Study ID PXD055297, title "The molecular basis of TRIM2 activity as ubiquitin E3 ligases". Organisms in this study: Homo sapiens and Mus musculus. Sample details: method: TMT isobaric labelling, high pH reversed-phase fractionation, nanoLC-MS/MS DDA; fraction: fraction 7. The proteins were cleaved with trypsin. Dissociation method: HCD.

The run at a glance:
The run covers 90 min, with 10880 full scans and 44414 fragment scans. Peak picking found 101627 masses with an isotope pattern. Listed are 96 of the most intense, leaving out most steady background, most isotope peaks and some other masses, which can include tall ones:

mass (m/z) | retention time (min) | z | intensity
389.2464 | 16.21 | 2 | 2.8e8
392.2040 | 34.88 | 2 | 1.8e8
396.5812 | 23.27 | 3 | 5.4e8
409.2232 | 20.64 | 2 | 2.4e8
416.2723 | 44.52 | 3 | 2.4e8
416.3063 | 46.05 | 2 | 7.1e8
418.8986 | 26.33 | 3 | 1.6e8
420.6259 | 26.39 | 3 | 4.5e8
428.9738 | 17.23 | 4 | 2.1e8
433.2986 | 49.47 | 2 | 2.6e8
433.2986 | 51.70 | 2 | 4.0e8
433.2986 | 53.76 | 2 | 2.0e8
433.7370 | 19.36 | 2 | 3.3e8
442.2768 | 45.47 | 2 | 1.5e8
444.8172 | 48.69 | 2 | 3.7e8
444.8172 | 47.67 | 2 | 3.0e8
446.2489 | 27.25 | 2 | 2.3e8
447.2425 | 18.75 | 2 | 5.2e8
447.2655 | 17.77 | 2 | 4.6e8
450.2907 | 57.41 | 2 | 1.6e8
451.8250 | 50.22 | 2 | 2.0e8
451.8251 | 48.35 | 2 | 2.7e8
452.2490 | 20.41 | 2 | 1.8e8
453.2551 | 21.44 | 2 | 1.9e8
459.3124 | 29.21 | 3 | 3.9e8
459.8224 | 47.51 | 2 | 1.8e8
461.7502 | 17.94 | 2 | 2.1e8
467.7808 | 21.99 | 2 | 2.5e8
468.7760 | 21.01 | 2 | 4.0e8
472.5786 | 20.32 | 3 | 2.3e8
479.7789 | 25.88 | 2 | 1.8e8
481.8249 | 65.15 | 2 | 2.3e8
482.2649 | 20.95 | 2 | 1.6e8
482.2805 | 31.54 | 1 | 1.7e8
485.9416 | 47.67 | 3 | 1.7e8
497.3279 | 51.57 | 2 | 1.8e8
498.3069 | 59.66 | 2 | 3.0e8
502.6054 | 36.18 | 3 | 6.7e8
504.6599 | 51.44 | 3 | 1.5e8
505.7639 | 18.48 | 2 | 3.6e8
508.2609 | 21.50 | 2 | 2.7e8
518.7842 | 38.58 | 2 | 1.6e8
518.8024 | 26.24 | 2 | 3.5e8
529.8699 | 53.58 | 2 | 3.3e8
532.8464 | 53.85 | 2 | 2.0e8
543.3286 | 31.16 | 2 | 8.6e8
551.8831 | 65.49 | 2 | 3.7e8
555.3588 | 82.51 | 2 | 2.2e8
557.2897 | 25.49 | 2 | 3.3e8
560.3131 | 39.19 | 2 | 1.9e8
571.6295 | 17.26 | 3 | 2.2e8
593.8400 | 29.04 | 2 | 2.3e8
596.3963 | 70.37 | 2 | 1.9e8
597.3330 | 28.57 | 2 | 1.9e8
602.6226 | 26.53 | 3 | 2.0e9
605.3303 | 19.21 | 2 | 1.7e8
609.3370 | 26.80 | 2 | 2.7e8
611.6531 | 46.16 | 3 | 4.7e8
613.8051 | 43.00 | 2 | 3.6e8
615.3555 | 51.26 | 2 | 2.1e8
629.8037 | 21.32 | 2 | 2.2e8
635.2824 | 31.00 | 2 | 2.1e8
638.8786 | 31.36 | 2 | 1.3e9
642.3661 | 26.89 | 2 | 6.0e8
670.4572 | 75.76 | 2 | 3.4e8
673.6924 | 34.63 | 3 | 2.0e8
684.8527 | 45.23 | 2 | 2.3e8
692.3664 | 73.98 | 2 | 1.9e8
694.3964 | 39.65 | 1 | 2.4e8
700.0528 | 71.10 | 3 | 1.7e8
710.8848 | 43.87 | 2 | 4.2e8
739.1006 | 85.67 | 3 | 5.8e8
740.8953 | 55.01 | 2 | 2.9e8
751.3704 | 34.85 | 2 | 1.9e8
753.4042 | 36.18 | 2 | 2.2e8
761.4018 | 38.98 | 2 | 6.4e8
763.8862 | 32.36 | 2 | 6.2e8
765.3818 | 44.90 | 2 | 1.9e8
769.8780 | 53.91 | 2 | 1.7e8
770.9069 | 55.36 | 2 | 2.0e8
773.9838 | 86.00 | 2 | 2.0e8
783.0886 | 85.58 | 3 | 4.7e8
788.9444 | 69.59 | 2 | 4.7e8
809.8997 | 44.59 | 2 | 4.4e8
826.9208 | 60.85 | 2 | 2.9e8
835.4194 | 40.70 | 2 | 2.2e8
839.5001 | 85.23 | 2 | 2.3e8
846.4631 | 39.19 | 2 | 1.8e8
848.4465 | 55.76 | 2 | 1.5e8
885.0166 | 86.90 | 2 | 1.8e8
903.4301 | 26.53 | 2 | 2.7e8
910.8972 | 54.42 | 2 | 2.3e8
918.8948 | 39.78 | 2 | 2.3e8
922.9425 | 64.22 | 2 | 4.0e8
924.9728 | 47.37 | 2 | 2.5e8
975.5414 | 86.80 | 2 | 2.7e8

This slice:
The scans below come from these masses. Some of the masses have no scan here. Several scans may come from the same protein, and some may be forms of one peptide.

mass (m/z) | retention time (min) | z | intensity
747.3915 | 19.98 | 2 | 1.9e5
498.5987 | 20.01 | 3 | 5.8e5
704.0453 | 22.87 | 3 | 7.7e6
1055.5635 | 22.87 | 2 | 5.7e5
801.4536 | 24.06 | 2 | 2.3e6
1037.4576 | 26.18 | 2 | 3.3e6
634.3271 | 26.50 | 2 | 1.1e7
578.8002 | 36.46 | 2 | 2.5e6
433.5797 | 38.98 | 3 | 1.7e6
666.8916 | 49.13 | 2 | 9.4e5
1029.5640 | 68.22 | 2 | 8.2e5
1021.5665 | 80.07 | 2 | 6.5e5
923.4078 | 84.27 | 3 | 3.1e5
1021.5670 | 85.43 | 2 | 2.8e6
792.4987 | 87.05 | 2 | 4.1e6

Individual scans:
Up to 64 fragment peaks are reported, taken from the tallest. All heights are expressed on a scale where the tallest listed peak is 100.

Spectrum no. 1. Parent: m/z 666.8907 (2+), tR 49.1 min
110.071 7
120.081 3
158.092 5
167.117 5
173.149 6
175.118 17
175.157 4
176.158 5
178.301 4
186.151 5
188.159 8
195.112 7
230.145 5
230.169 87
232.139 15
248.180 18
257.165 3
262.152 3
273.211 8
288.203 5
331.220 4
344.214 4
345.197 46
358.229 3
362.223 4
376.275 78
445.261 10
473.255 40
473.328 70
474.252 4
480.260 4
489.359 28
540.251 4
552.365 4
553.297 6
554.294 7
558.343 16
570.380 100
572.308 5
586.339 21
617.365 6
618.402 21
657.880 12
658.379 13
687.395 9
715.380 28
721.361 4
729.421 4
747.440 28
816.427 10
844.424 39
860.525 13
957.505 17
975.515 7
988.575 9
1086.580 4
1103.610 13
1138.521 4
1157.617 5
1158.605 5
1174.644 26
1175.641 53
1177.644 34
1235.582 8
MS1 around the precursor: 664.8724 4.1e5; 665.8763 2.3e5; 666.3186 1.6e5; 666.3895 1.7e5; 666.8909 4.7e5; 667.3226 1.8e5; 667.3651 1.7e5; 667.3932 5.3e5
Annotation:
- y1 +K[TMT6plex], 376.275
- y2 +L, 489.359
- y3 +E, 618.402
- y4 +E, 747.440
- y5 +I, 860.525
- b1 +[TMT6plex]-D, 345.197
- b2 +Q, 473.255
- b3 +I, 586.339
- b4 +E, 715.380
- b5 +E, 844.424
- b6 +L, 957.505
- a2, 445.261
- a3, 558.343
- a5, 816.427
- prec-H2O++, 657.880
- prec-NH3++, 658.379
- whole tag, 230.169
Call: [TMT6plex]-DQIEELK[TMT6plex]
How sure: 98%
From: Ecotropic viral integration site 5 like (Evi5l, H3BKQ3) (or a close relative)

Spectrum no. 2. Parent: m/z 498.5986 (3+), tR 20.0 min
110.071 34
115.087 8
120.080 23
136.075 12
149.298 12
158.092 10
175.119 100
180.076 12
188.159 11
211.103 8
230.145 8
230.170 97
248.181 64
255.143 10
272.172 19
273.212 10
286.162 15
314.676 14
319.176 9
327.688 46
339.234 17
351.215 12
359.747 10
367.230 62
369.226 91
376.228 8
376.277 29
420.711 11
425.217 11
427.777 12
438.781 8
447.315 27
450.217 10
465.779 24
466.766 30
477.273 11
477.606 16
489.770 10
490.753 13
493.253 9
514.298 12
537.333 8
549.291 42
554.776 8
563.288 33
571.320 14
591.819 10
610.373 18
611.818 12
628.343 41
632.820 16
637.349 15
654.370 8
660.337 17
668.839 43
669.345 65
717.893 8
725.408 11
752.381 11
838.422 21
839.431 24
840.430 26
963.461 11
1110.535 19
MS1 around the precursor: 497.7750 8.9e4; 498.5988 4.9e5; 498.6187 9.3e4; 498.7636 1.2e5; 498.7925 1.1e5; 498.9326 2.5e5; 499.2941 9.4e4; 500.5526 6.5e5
Annotation:
- y1 +R, 175.119
- y2 +P, 272.172
- y3 +P, 369.226
- y5 +RE, 654.370
- y5++, 327.688
- y9++, 490.753
- b1 +[TMT6plex]-H, 367.230
- b2 +F, 514.298
- b3 +G, 571.320
- b3++, 286.162
- b4 +G, 628.343
- b4++, 314.676
- b6 +PD, 840.430
- b6++, 420.711
- b8++ +RE, 563.288
- b9++ +P, 611.818
- b10++ +P, 660.337
- y1-NH3, 158.092
- y2-NH3, 255.143
- y3-H2O, 351.215
- y5-NH3, 637.349
- y5-NH3++, 319.176
- y6-NH3, 752.381
- y7-NH3++, 425.217
- y9-NH3, 963.461
- y10-NH3, 1110.535
- b8-NH3++, 554.776
- a1, 339.234
- immonium H, 110.071
- immonium F, 120.080
- whole tag, 230.170
Call: [TMT6plex]-HFGGPDREPPR
How sure: 99%
From: Chloride channel CLIC-like protein 1 (Clcc1, Q99LI2)

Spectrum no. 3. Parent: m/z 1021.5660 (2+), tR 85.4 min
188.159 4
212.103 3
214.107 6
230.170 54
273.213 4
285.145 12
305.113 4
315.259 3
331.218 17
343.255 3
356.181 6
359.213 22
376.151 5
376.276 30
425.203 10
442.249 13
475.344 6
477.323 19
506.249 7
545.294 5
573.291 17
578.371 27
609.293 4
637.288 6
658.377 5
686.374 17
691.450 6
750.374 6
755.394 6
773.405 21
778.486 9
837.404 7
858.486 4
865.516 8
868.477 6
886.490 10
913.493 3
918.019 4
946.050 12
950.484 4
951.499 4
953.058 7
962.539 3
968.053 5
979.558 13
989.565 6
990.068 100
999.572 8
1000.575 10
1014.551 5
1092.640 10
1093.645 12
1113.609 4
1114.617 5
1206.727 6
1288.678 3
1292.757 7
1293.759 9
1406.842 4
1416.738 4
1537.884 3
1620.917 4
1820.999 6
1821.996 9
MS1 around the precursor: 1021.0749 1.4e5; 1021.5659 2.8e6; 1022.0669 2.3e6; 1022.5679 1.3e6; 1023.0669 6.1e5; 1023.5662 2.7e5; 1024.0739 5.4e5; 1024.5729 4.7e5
Annotation:
- y1 +K[TMT6plex], 376.276
- y2 +T, 477.323
- y3 +T, 578.371
- y4 +I, 691.450
- y5 +S, 778.486
- y6 +S, 865.516
- y7 +N, 979.558
- y8 +I, 1092.640
- y10 +SI, 1292.757
- b1 +[TMT6plex]-E, 359.213
- b2 +M[Oxidation], 506.249
- b3 +M, 637.288
- b4 +L, 750.374
- b5 +S, 837.404
- b6 +I, 950.484
- y7-NH3, 962.539
- b2-CH4SO, 442.249
- b3-CH4SO, 573.291
- b4-CH4SO, 686.374
- b5-CH4SO, 773.405
- b6-CH4SO, 886.490
- b7-CH4SO, 999.572
- b8-CH4SO, 1113.609
- a1, 331.218
- a3, 609.293
- prec-CH4SO++, 989.565
- whole tag, 230.170
- b7-CH4SO M+1, 1000.575
- y8 M+1, 1093.645
- b8-CH4SO M+1, 1114.617
- y10 M+1, 1293.759
Call: [TMT6plex]-EM[Oxidation]MLSIINSSITTK[TMT6plex]
How sure: 95%
From: T-complex protein 1 subunit gamma (Cct3, P80318)

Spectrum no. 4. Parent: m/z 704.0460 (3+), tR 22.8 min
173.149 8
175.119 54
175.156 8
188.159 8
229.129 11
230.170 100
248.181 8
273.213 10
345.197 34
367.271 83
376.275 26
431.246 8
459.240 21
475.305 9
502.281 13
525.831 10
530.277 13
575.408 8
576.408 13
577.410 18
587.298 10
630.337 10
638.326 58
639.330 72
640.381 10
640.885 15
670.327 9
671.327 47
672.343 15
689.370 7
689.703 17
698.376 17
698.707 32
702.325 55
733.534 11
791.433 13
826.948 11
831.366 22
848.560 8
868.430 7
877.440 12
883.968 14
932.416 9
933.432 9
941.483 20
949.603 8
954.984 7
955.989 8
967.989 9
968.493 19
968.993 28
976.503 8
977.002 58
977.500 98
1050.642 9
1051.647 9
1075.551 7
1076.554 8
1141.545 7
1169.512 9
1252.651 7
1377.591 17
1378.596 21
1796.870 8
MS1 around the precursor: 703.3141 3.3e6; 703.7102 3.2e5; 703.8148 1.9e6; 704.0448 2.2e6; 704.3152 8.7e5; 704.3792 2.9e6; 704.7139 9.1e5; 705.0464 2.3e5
Annotation:
- y1 +K[TMT6plex], 376.275
- y2 +K[TMT6plex], 733.534
- y2++, 367.271
- y3 +D, 848.560
- y4 +T, 949.603
- y4++, 475.305
- y5++ +T, 525.831
- y7++ +TQ, 640.381
- b1 +[TMT6plex]-D, 345.197
- b2 +N, 459.240
- b3 +A, 530.277
- b4 +G, 587.298
- b5 +D, 702.325
- b6 +E, 831.366
- b7 +T, 932.416
- b11, 1377.591
- a2, 431.246
- a3, 502.281
- prec-NH3+++, 698.376
- whole tag, 230.170
- y7++ M+1, 640.885
- prec-NH3+++ M+1, 698.707
- b11 M+1, 1378.596
Call: [TMT6plex]-DNAGDETQTTDK[TMT6plex]K[TMT6plex]
How sure: 99%
From: Podoplanin (Pdpn, Q62011)

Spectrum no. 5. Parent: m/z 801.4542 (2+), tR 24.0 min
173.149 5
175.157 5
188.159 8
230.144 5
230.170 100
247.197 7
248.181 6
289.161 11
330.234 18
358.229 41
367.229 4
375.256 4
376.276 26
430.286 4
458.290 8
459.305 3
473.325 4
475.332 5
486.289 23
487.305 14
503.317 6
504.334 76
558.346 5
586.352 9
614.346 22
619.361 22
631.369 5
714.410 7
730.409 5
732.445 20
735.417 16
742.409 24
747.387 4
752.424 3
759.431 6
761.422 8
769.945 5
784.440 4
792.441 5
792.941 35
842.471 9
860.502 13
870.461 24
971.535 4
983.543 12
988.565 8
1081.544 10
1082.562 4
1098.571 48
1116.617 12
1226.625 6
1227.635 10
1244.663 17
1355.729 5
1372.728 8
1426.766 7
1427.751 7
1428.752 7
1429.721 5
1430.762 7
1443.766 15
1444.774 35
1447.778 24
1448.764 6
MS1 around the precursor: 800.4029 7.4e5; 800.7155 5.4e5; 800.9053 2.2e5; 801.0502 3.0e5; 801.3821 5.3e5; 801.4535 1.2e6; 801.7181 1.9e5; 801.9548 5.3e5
Annotation:
- y1 +K[TMT6plex], 376.276
- y2 +Q, 504.334
- y3 +D, 619.361
- y4 +L, 732.445
- y5 +Q, 860.502
- y6 +Q, 988.565
- y7 +Q, 1116.617
- y8 +Q, 1244.663
- b1 +[TMT6plex]-Q, 358.229
- b2 +Q, 486.289
- b3 +Q, 614.346
- b4 +Q, 742.409
- b5 +Q, 870.461
- b6 +L, 983.543
- b7 +D, 1098.571
- b8 +Q, 1226.625
- y2-NH3, 487.305
- y6-NH3, 971.535
- y8-NH3, 1227.635
- b7-NH3, 1081.544
- a1, 330.234
- a2, 458.290
- a3, 586.352
- a4, 714.410
- a5, 842.471
- prec-H2O++, 792.441
- prec-NH3++, 792.941
- whole tag, 230.170
Call: [TMT6plex]-QQQQQLDQK[TMT6plex]
How sure: 99%
From: Protein HIRA (Hira, Q61666)

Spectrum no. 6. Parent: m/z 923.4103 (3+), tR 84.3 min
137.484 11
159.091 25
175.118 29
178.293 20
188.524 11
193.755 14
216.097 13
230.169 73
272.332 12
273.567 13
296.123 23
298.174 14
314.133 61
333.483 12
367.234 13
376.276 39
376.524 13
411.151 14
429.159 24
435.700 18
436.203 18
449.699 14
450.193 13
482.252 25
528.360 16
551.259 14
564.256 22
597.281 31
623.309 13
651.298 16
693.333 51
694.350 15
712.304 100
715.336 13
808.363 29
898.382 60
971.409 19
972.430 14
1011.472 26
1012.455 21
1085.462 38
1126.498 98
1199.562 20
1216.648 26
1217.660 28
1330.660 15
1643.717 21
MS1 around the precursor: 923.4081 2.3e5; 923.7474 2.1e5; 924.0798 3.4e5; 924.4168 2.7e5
Annotation:
- y1 +R, 175.118
- y5, 551.259
- y7 +AA, 693.333
- y8 +D, 808.363
- y9 +Y, 971.409
- y10 +N, 1085.462
- b1 +[TMT6plex]-H, 367.234
- b2 +D, 482.252
- b3 +D, 597.281
- b4 +D, 712.304
- b5 +W, 898.382
- b5++, 449.699
- b6 +I, 1011.472
- b7 +D, 1126.498
- b14-NH3++, 972.430
- int. ASG, 216.097
- int. DPT-H2O, 296.123
- int. DPT, 314.133
- int. DPTD, 429.159
- immonium W, 159.091
- whole tag, 230.169
Call: [TMT6plex]-HDDDWIDPTDMLNYDAASGTMR
How sure: 99%
From: Chloride channel CLIC-like protein 1 (Clcc1, Q99LI2)

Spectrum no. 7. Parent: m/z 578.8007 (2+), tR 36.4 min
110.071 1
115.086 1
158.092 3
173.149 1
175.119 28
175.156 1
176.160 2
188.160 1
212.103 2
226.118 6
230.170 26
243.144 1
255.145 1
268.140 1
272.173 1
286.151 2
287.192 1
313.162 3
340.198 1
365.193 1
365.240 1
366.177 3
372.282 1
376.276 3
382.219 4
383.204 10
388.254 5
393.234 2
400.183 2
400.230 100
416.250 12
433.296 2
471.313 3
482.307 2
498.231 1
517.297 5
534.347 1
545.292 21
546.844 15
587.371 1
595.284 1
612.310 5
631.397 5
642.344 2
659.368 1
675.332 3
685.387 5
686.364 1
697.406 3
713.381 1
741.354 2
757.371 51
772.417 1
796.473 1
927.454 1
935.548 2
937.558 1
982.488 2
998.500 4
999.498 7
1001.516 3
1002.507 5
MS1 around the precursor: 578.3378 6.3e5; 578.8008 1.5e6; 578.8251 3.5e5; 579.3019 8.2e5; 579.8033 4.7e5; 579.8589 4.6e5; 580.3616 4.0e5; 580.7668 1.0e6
Annotation:
- y1 +R, 175.119
- y3 +PQ, 400.230
- y5 +PD, 612.310
- y6 +E, 741.354
- b1 +[TMT6plex]-W, 416.250
- b2 +E, 545.292
- b3 +P, 642.344
- b4 +D, 757.371
- b6 +PQ, 982.488
- y1-NH3, 158.092
- y2-NH3, 286.151
- y3-H2O, 382.219
- y3-NH3, 383.204
- y4-NH3, 498.231
- y5-NH3, 595.284
- a1, 388.254
- a2, 517.297
- int. PQ, 226.118
- whole tag, 230.170
Call: [TMT6plex]-WEPDPQR
How sure: 98%
From: Amyloid beta precursor like protein 1 (Aplp1, Q03157)

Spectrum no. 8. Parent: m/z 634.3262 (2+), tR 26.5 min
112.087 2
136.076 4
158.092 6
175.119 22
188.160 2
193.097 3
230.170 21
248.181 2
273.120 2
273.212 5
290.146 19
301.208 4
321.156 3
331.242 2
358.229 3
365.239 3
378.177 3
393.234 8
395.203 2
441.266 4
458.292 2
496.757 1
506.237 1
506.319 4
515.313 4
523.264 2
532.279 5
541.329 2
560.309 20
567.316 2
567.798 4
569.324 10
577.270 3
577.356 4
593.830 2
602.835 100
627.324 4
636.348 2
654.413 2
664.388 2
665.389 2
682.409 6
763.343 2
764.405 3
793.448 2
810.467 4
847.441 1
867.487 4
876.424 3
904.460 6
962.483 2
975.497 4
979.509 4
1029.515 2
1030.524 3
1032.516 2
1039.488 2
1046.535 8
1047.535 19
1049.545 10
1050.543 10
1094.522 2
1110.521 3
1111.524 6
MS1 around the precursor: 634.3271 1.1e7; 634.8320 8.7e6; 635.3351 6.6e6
Annotation:
- y1 +R, 175.119
- y2 +D, 290.146
- b1 +[TMT6plex]-Y, 393.234
- b2 +I, 506.319
- b3 +A, 577.356
- b4 +S, 664.388
- y1-NH3, 158.092
- y2-NH3, 273.120
- a1, 365.239
- immonium R-NH3, 112.087
- immonium Y, 136.076
- whole tag, 230.170
Call: [TMT6plex]-YIASQADDR
How sure: 99%
From: Protein HIRA (Hira, Q61666)

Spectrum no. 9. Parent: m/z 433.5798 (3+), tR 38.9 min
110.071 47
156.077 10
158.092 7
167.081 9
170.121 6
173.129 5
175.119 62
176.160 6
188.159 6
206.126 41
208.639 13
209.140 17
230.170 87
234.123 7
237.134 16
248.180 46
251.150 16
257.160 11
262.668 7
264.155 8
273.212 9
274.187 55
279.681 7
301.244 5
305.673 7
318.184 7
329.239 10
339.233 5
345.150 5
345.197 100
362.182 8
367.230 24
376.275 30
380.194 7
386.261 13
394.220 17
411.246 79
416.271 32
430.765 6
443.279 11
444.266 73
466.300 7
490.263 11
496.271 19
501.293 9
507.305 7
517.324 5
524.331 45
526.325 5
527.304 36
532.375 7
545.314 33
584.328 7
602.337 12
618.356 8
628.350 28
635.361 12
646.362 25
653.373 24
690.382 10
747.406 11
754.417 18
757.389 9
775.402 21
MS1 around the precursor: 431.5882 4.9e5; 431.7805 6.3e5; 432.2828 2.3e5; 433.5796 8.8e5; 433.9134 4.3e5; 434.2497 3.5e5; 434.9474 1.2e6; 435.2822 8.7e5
Annotation:
- y1 +R, 175.119
- y2 +V, 274.187
- y3 +H, 411.246
- y3++, 206.126
- y4 +L, 524.331
- y4++, 262.668
- y5 +E, 653.373
- y6 +T, 754.417
- b1 +[TMT6plex]-D, 345.197
- b2 +V, 444.266
- b3 +T, 545.314
- b4 +T, 646.362
- b5 +E, 775.402
- y1-NH3, 158.092
- y2-NH3, 257.160
- y3-NH3, 394.220
- y4-NH3, 507.305
- y5-H2O, 635.361
- y5-H2O++, 318.184
- b3-H2O, 527.304
- b4-H2O, 628.350
- b5-H2O, 757.389
- a2, 416.271
- a5, 747.406
- int. HV-CO, 209.140
- int. HV, 237.134
- int. LH, 251.150
- int. ELH-H2O, 362.182
- int. ELH, 380.194
- immonium H, 110.071
- whole tag, 230.170
Call: [TMT6plex]-DVTTELHVR
How sure: 99%
From: AHNAK nucleoprotein 2 (Ahnak2, A0A7N9VR94)

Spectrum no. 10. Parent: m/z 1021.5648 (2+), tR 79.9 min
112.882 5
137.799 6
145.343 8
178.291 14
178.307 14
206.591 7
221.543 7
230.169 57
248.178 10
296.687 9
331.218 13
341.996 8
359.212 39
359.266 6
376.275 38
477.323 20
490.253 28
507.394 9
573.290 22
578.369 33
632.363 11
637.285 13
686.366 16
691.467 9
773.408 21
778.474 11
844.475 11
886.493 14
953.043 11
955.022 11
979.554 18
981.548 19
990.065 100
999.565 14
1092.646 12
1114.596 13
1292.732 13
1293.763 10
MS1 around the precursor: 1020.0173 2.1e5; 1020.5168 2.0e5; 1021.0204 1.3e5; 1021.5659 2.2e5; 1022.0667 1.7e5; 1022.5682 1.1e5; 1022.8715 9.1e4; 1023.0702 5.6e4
Same precursor as scan 3, but 5 min earlier. A modification may sit on another residue here, which would move the fragments between the two sites. Recurring here: scan 3's b1, b3, y1, y2, y3, y5, y7 and y8.
Annotation:
- y1 +K[TMT6plex], 376.275
- y2 +T, 477.323
- y3 +T, 578.369
- y5 +SI, 778.474
- y7 +NS, 979.554
- y8 +I, 1092.646
- b1 +[TMT6plex]-E, 359.212
- b2 +M, 490.253
- b3 +M[Oxidation], 637.285
- b3-CH4SO, 573.290
- b5-CH4SO, 773.408
- b6-CH4SO, 886.493
- a1, 331.218
- whole tag, 230.169
Call: [TMT6plex]-EMM[Oxidation]LSIINSSITTK[TMT6plex]
How sure: 98%
From: T-complex protein 1 subunit gamma (Cct3, P80318)

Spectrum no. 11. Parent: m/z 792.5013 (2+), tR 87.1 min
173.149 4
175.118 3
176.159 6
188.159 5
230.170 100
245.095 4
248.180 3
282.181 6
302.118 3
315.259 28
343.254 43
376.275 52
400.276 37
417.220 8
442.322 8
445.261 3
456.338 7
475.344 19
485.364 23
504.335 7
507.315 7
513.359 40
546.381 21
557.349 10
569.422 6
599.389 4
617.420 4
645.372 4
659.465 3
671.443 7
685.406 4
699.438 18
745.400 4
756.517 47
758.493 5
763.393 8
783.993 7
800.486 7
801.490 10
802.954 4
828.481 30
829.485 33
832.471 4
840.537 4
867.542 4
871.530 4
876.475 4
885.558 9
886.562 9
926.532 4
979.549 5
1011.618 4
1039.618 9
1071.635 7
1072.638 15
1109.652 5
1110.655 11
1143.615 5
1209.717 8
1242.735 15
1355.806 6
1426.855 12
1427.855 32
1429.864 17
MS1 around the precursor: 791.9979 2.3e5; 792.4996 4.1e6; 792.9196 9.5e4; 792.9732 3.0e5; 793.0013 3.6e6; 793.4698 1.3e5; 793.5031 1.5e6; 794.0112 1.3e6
Annotation:
- y1 +K[TMT6plex], 376.275
- y2 +V, 475.344
- y3 +A, 546.381
- y4 +L, 659.465
- y5 +P, 756.517
- y6 +E, 885.558
- y7 +W, 1071.635
- b1 +[TMT6plex]-L, 343.254
- b2 +G, 400.276
- b3 +I, 513.359
- b4 +W, 699.438
- b5 +E, 828.481
- b8 +PLA, 1109.652
- y6-H2O, 867.542
- a1, 315.259
- a3, 485.364
- a4, 671.443
- a5, 800.486
- prec-NH3++, 783.993
- int. PLA, 282.181
- whole tag, 230.170
- y6 M+1, 886.562
Call: [TMT6plex]-LGIWEPLAVK[TMT6plex]
How sure: 99%
From: T-complex protein 1 subunit gamma (Cct3, P80318)

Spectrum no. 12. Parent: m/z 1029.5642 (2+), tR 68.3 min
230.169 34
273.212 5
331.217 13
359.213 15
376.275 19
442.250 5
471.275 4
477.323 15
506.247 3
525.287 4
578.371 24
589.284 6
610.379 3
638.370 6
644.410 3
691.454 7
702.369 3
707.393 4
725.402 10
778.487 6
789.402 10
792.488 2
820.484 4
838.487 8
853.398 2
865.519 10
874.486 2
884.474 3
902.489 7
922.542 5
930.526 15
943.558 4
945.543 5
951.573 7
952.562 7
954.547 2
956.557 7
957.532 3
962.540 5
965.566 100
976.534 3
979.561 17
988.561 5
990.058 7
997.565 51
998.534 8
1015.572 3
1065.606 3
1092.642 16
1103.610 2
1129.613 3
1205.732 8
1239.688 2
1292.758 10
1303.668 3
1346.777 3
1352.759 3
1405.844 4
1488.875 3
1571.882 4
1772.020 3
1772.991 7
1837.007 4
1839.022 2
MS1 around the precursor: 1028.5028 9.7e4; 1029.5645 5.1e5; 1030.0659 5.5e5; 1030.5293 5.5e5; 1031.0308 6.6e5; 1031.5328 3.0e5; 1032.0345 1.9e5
Relative to scan 3, the neutral mass is about 16.00 Da heavier. The peaks in common include that scan's y2, y3, y4, y5, y6, y7, y8 and y10. Shifted by that mass: scan 3's b5 to 853.398.
Annotation:
- y1 +K[TMT6plex], 376.275
- y2 +T, 477.323
- y3 +T, 578.371
- y4 +I, 691.454
- y5 +S, 778.487
- y6 +S, 865.519
- y7 +N, 979.561
- y8 +I, 1092.642
- y9 +I, 1205.732
- y10 +S, 1292.758
- y11 +L, 1405.844
- b1 +[TMT6plex]-E, 359.213
- b2 +M[Oxidation], 506.247
- b5 +M[Oxidation]LS, 853.398
- y7-NH3, 962.540
- y10-NH3++, 638.370
- y12-CH4SO, 1488.875
- b2-CH4SO, 442.250
- b3-CH4SO, 589.284
- b4-CH4SO, 702.369
- b5-CH4SO, 789.402
- b6-CH4SO, 902.489
- b7-CH4SO, 1015.572
- b8-CH4SO, 1129.613
- b10-CH4SO, 1303.668
- a1, 331.217
- prec-CH4SO++, 997.565
- whole tag, 230.169
Call: [TMT6plex]-EM[Oxidation]M[Oxidation]LSIINSSITTK[TMT6plex]
How sure: 99%
From: T-complex protein 1 subunit gamma (Cct3, P80318)

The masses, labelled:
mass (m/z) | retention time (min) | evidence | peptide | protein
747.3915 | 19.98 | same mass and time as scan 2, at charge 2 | [TMT6plex]-HFGGPDREPPR | Clcc1
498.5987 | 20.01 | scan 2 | [TMT6plex]-HFGGPDREPPR | Clcc1
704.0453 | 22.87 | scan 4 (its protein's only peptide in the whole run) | [TMT6plex]-DNAGDETQTTDK[TMT6plex]K[TMT6plex] | Pdpn (rests on one peptide)
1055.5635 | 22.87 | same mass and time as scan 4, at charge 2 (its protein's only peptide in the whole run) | [TMT6plex]-DNAGDETQTTDK[TMT6plex]K[TMT6plex] | Pdpn (rests on one peptide)
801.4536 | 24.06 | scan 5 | [TMT6plex]-QQQQQLDQK[TMT6plex] | Hira
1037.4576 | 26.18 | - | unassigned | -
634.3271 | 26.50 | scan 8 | [TMT6plex]-YIASQADDR | Hira
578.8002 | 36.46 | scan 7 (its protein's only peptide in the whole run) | [TMT6plex]-WEPDPQR | Aplp1 (rests on one peptide)
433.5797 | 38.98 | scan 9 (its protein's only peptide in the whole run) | [TMT6plex]-DVTTELHVR | Ahnak2 (rests on one peptide)
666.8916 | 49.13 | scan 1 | [TMT6plex]-DQIEELK[TMT6plex] | Evi5l (or a close relative)
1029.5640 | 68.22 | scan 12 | [TMT6plex]-EM[Oxidation]M[Oxidation]LSIINSSITTK[TMT6plex] | Cct3
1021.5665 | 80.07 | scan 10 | [TMT6plex]-EMM[Oxidation]LSIINSSITTK[TMT6plex] | Cct3
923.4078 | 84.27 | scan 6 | [TMT6plex]-HDDDWIDPTDMLNYDAASGTMR | Clcc1
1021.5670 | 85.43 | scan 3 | [TMT6plex]-EM[Oxidation]MLSIINSSITTK[TMT6plex] | Cct3
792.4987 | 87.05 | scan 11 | [TMT6plex]-LGIWEPLAVK[TMT6plex] | Cct3

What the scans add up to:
- Scans 2 and 6: 2 peptides of Chloride channel CLIC-like protein 1 (Clcc1, Q99LI2). These scans cover residues 19-40 and 362-372 of its 539 residues.
- Scans 3, 10, 11 and 12: 2 peptides of T-complex protein 1 subunit gamma (Cct3, P80318). These scans cover residues 150-163 and 493-502 of its 545 residues.
- Scans 5 and 8: 2 peptides of Protein HIRA (Hira, Q61666). These scans cover residues 188-196 and 408-416 of its 1015 residues.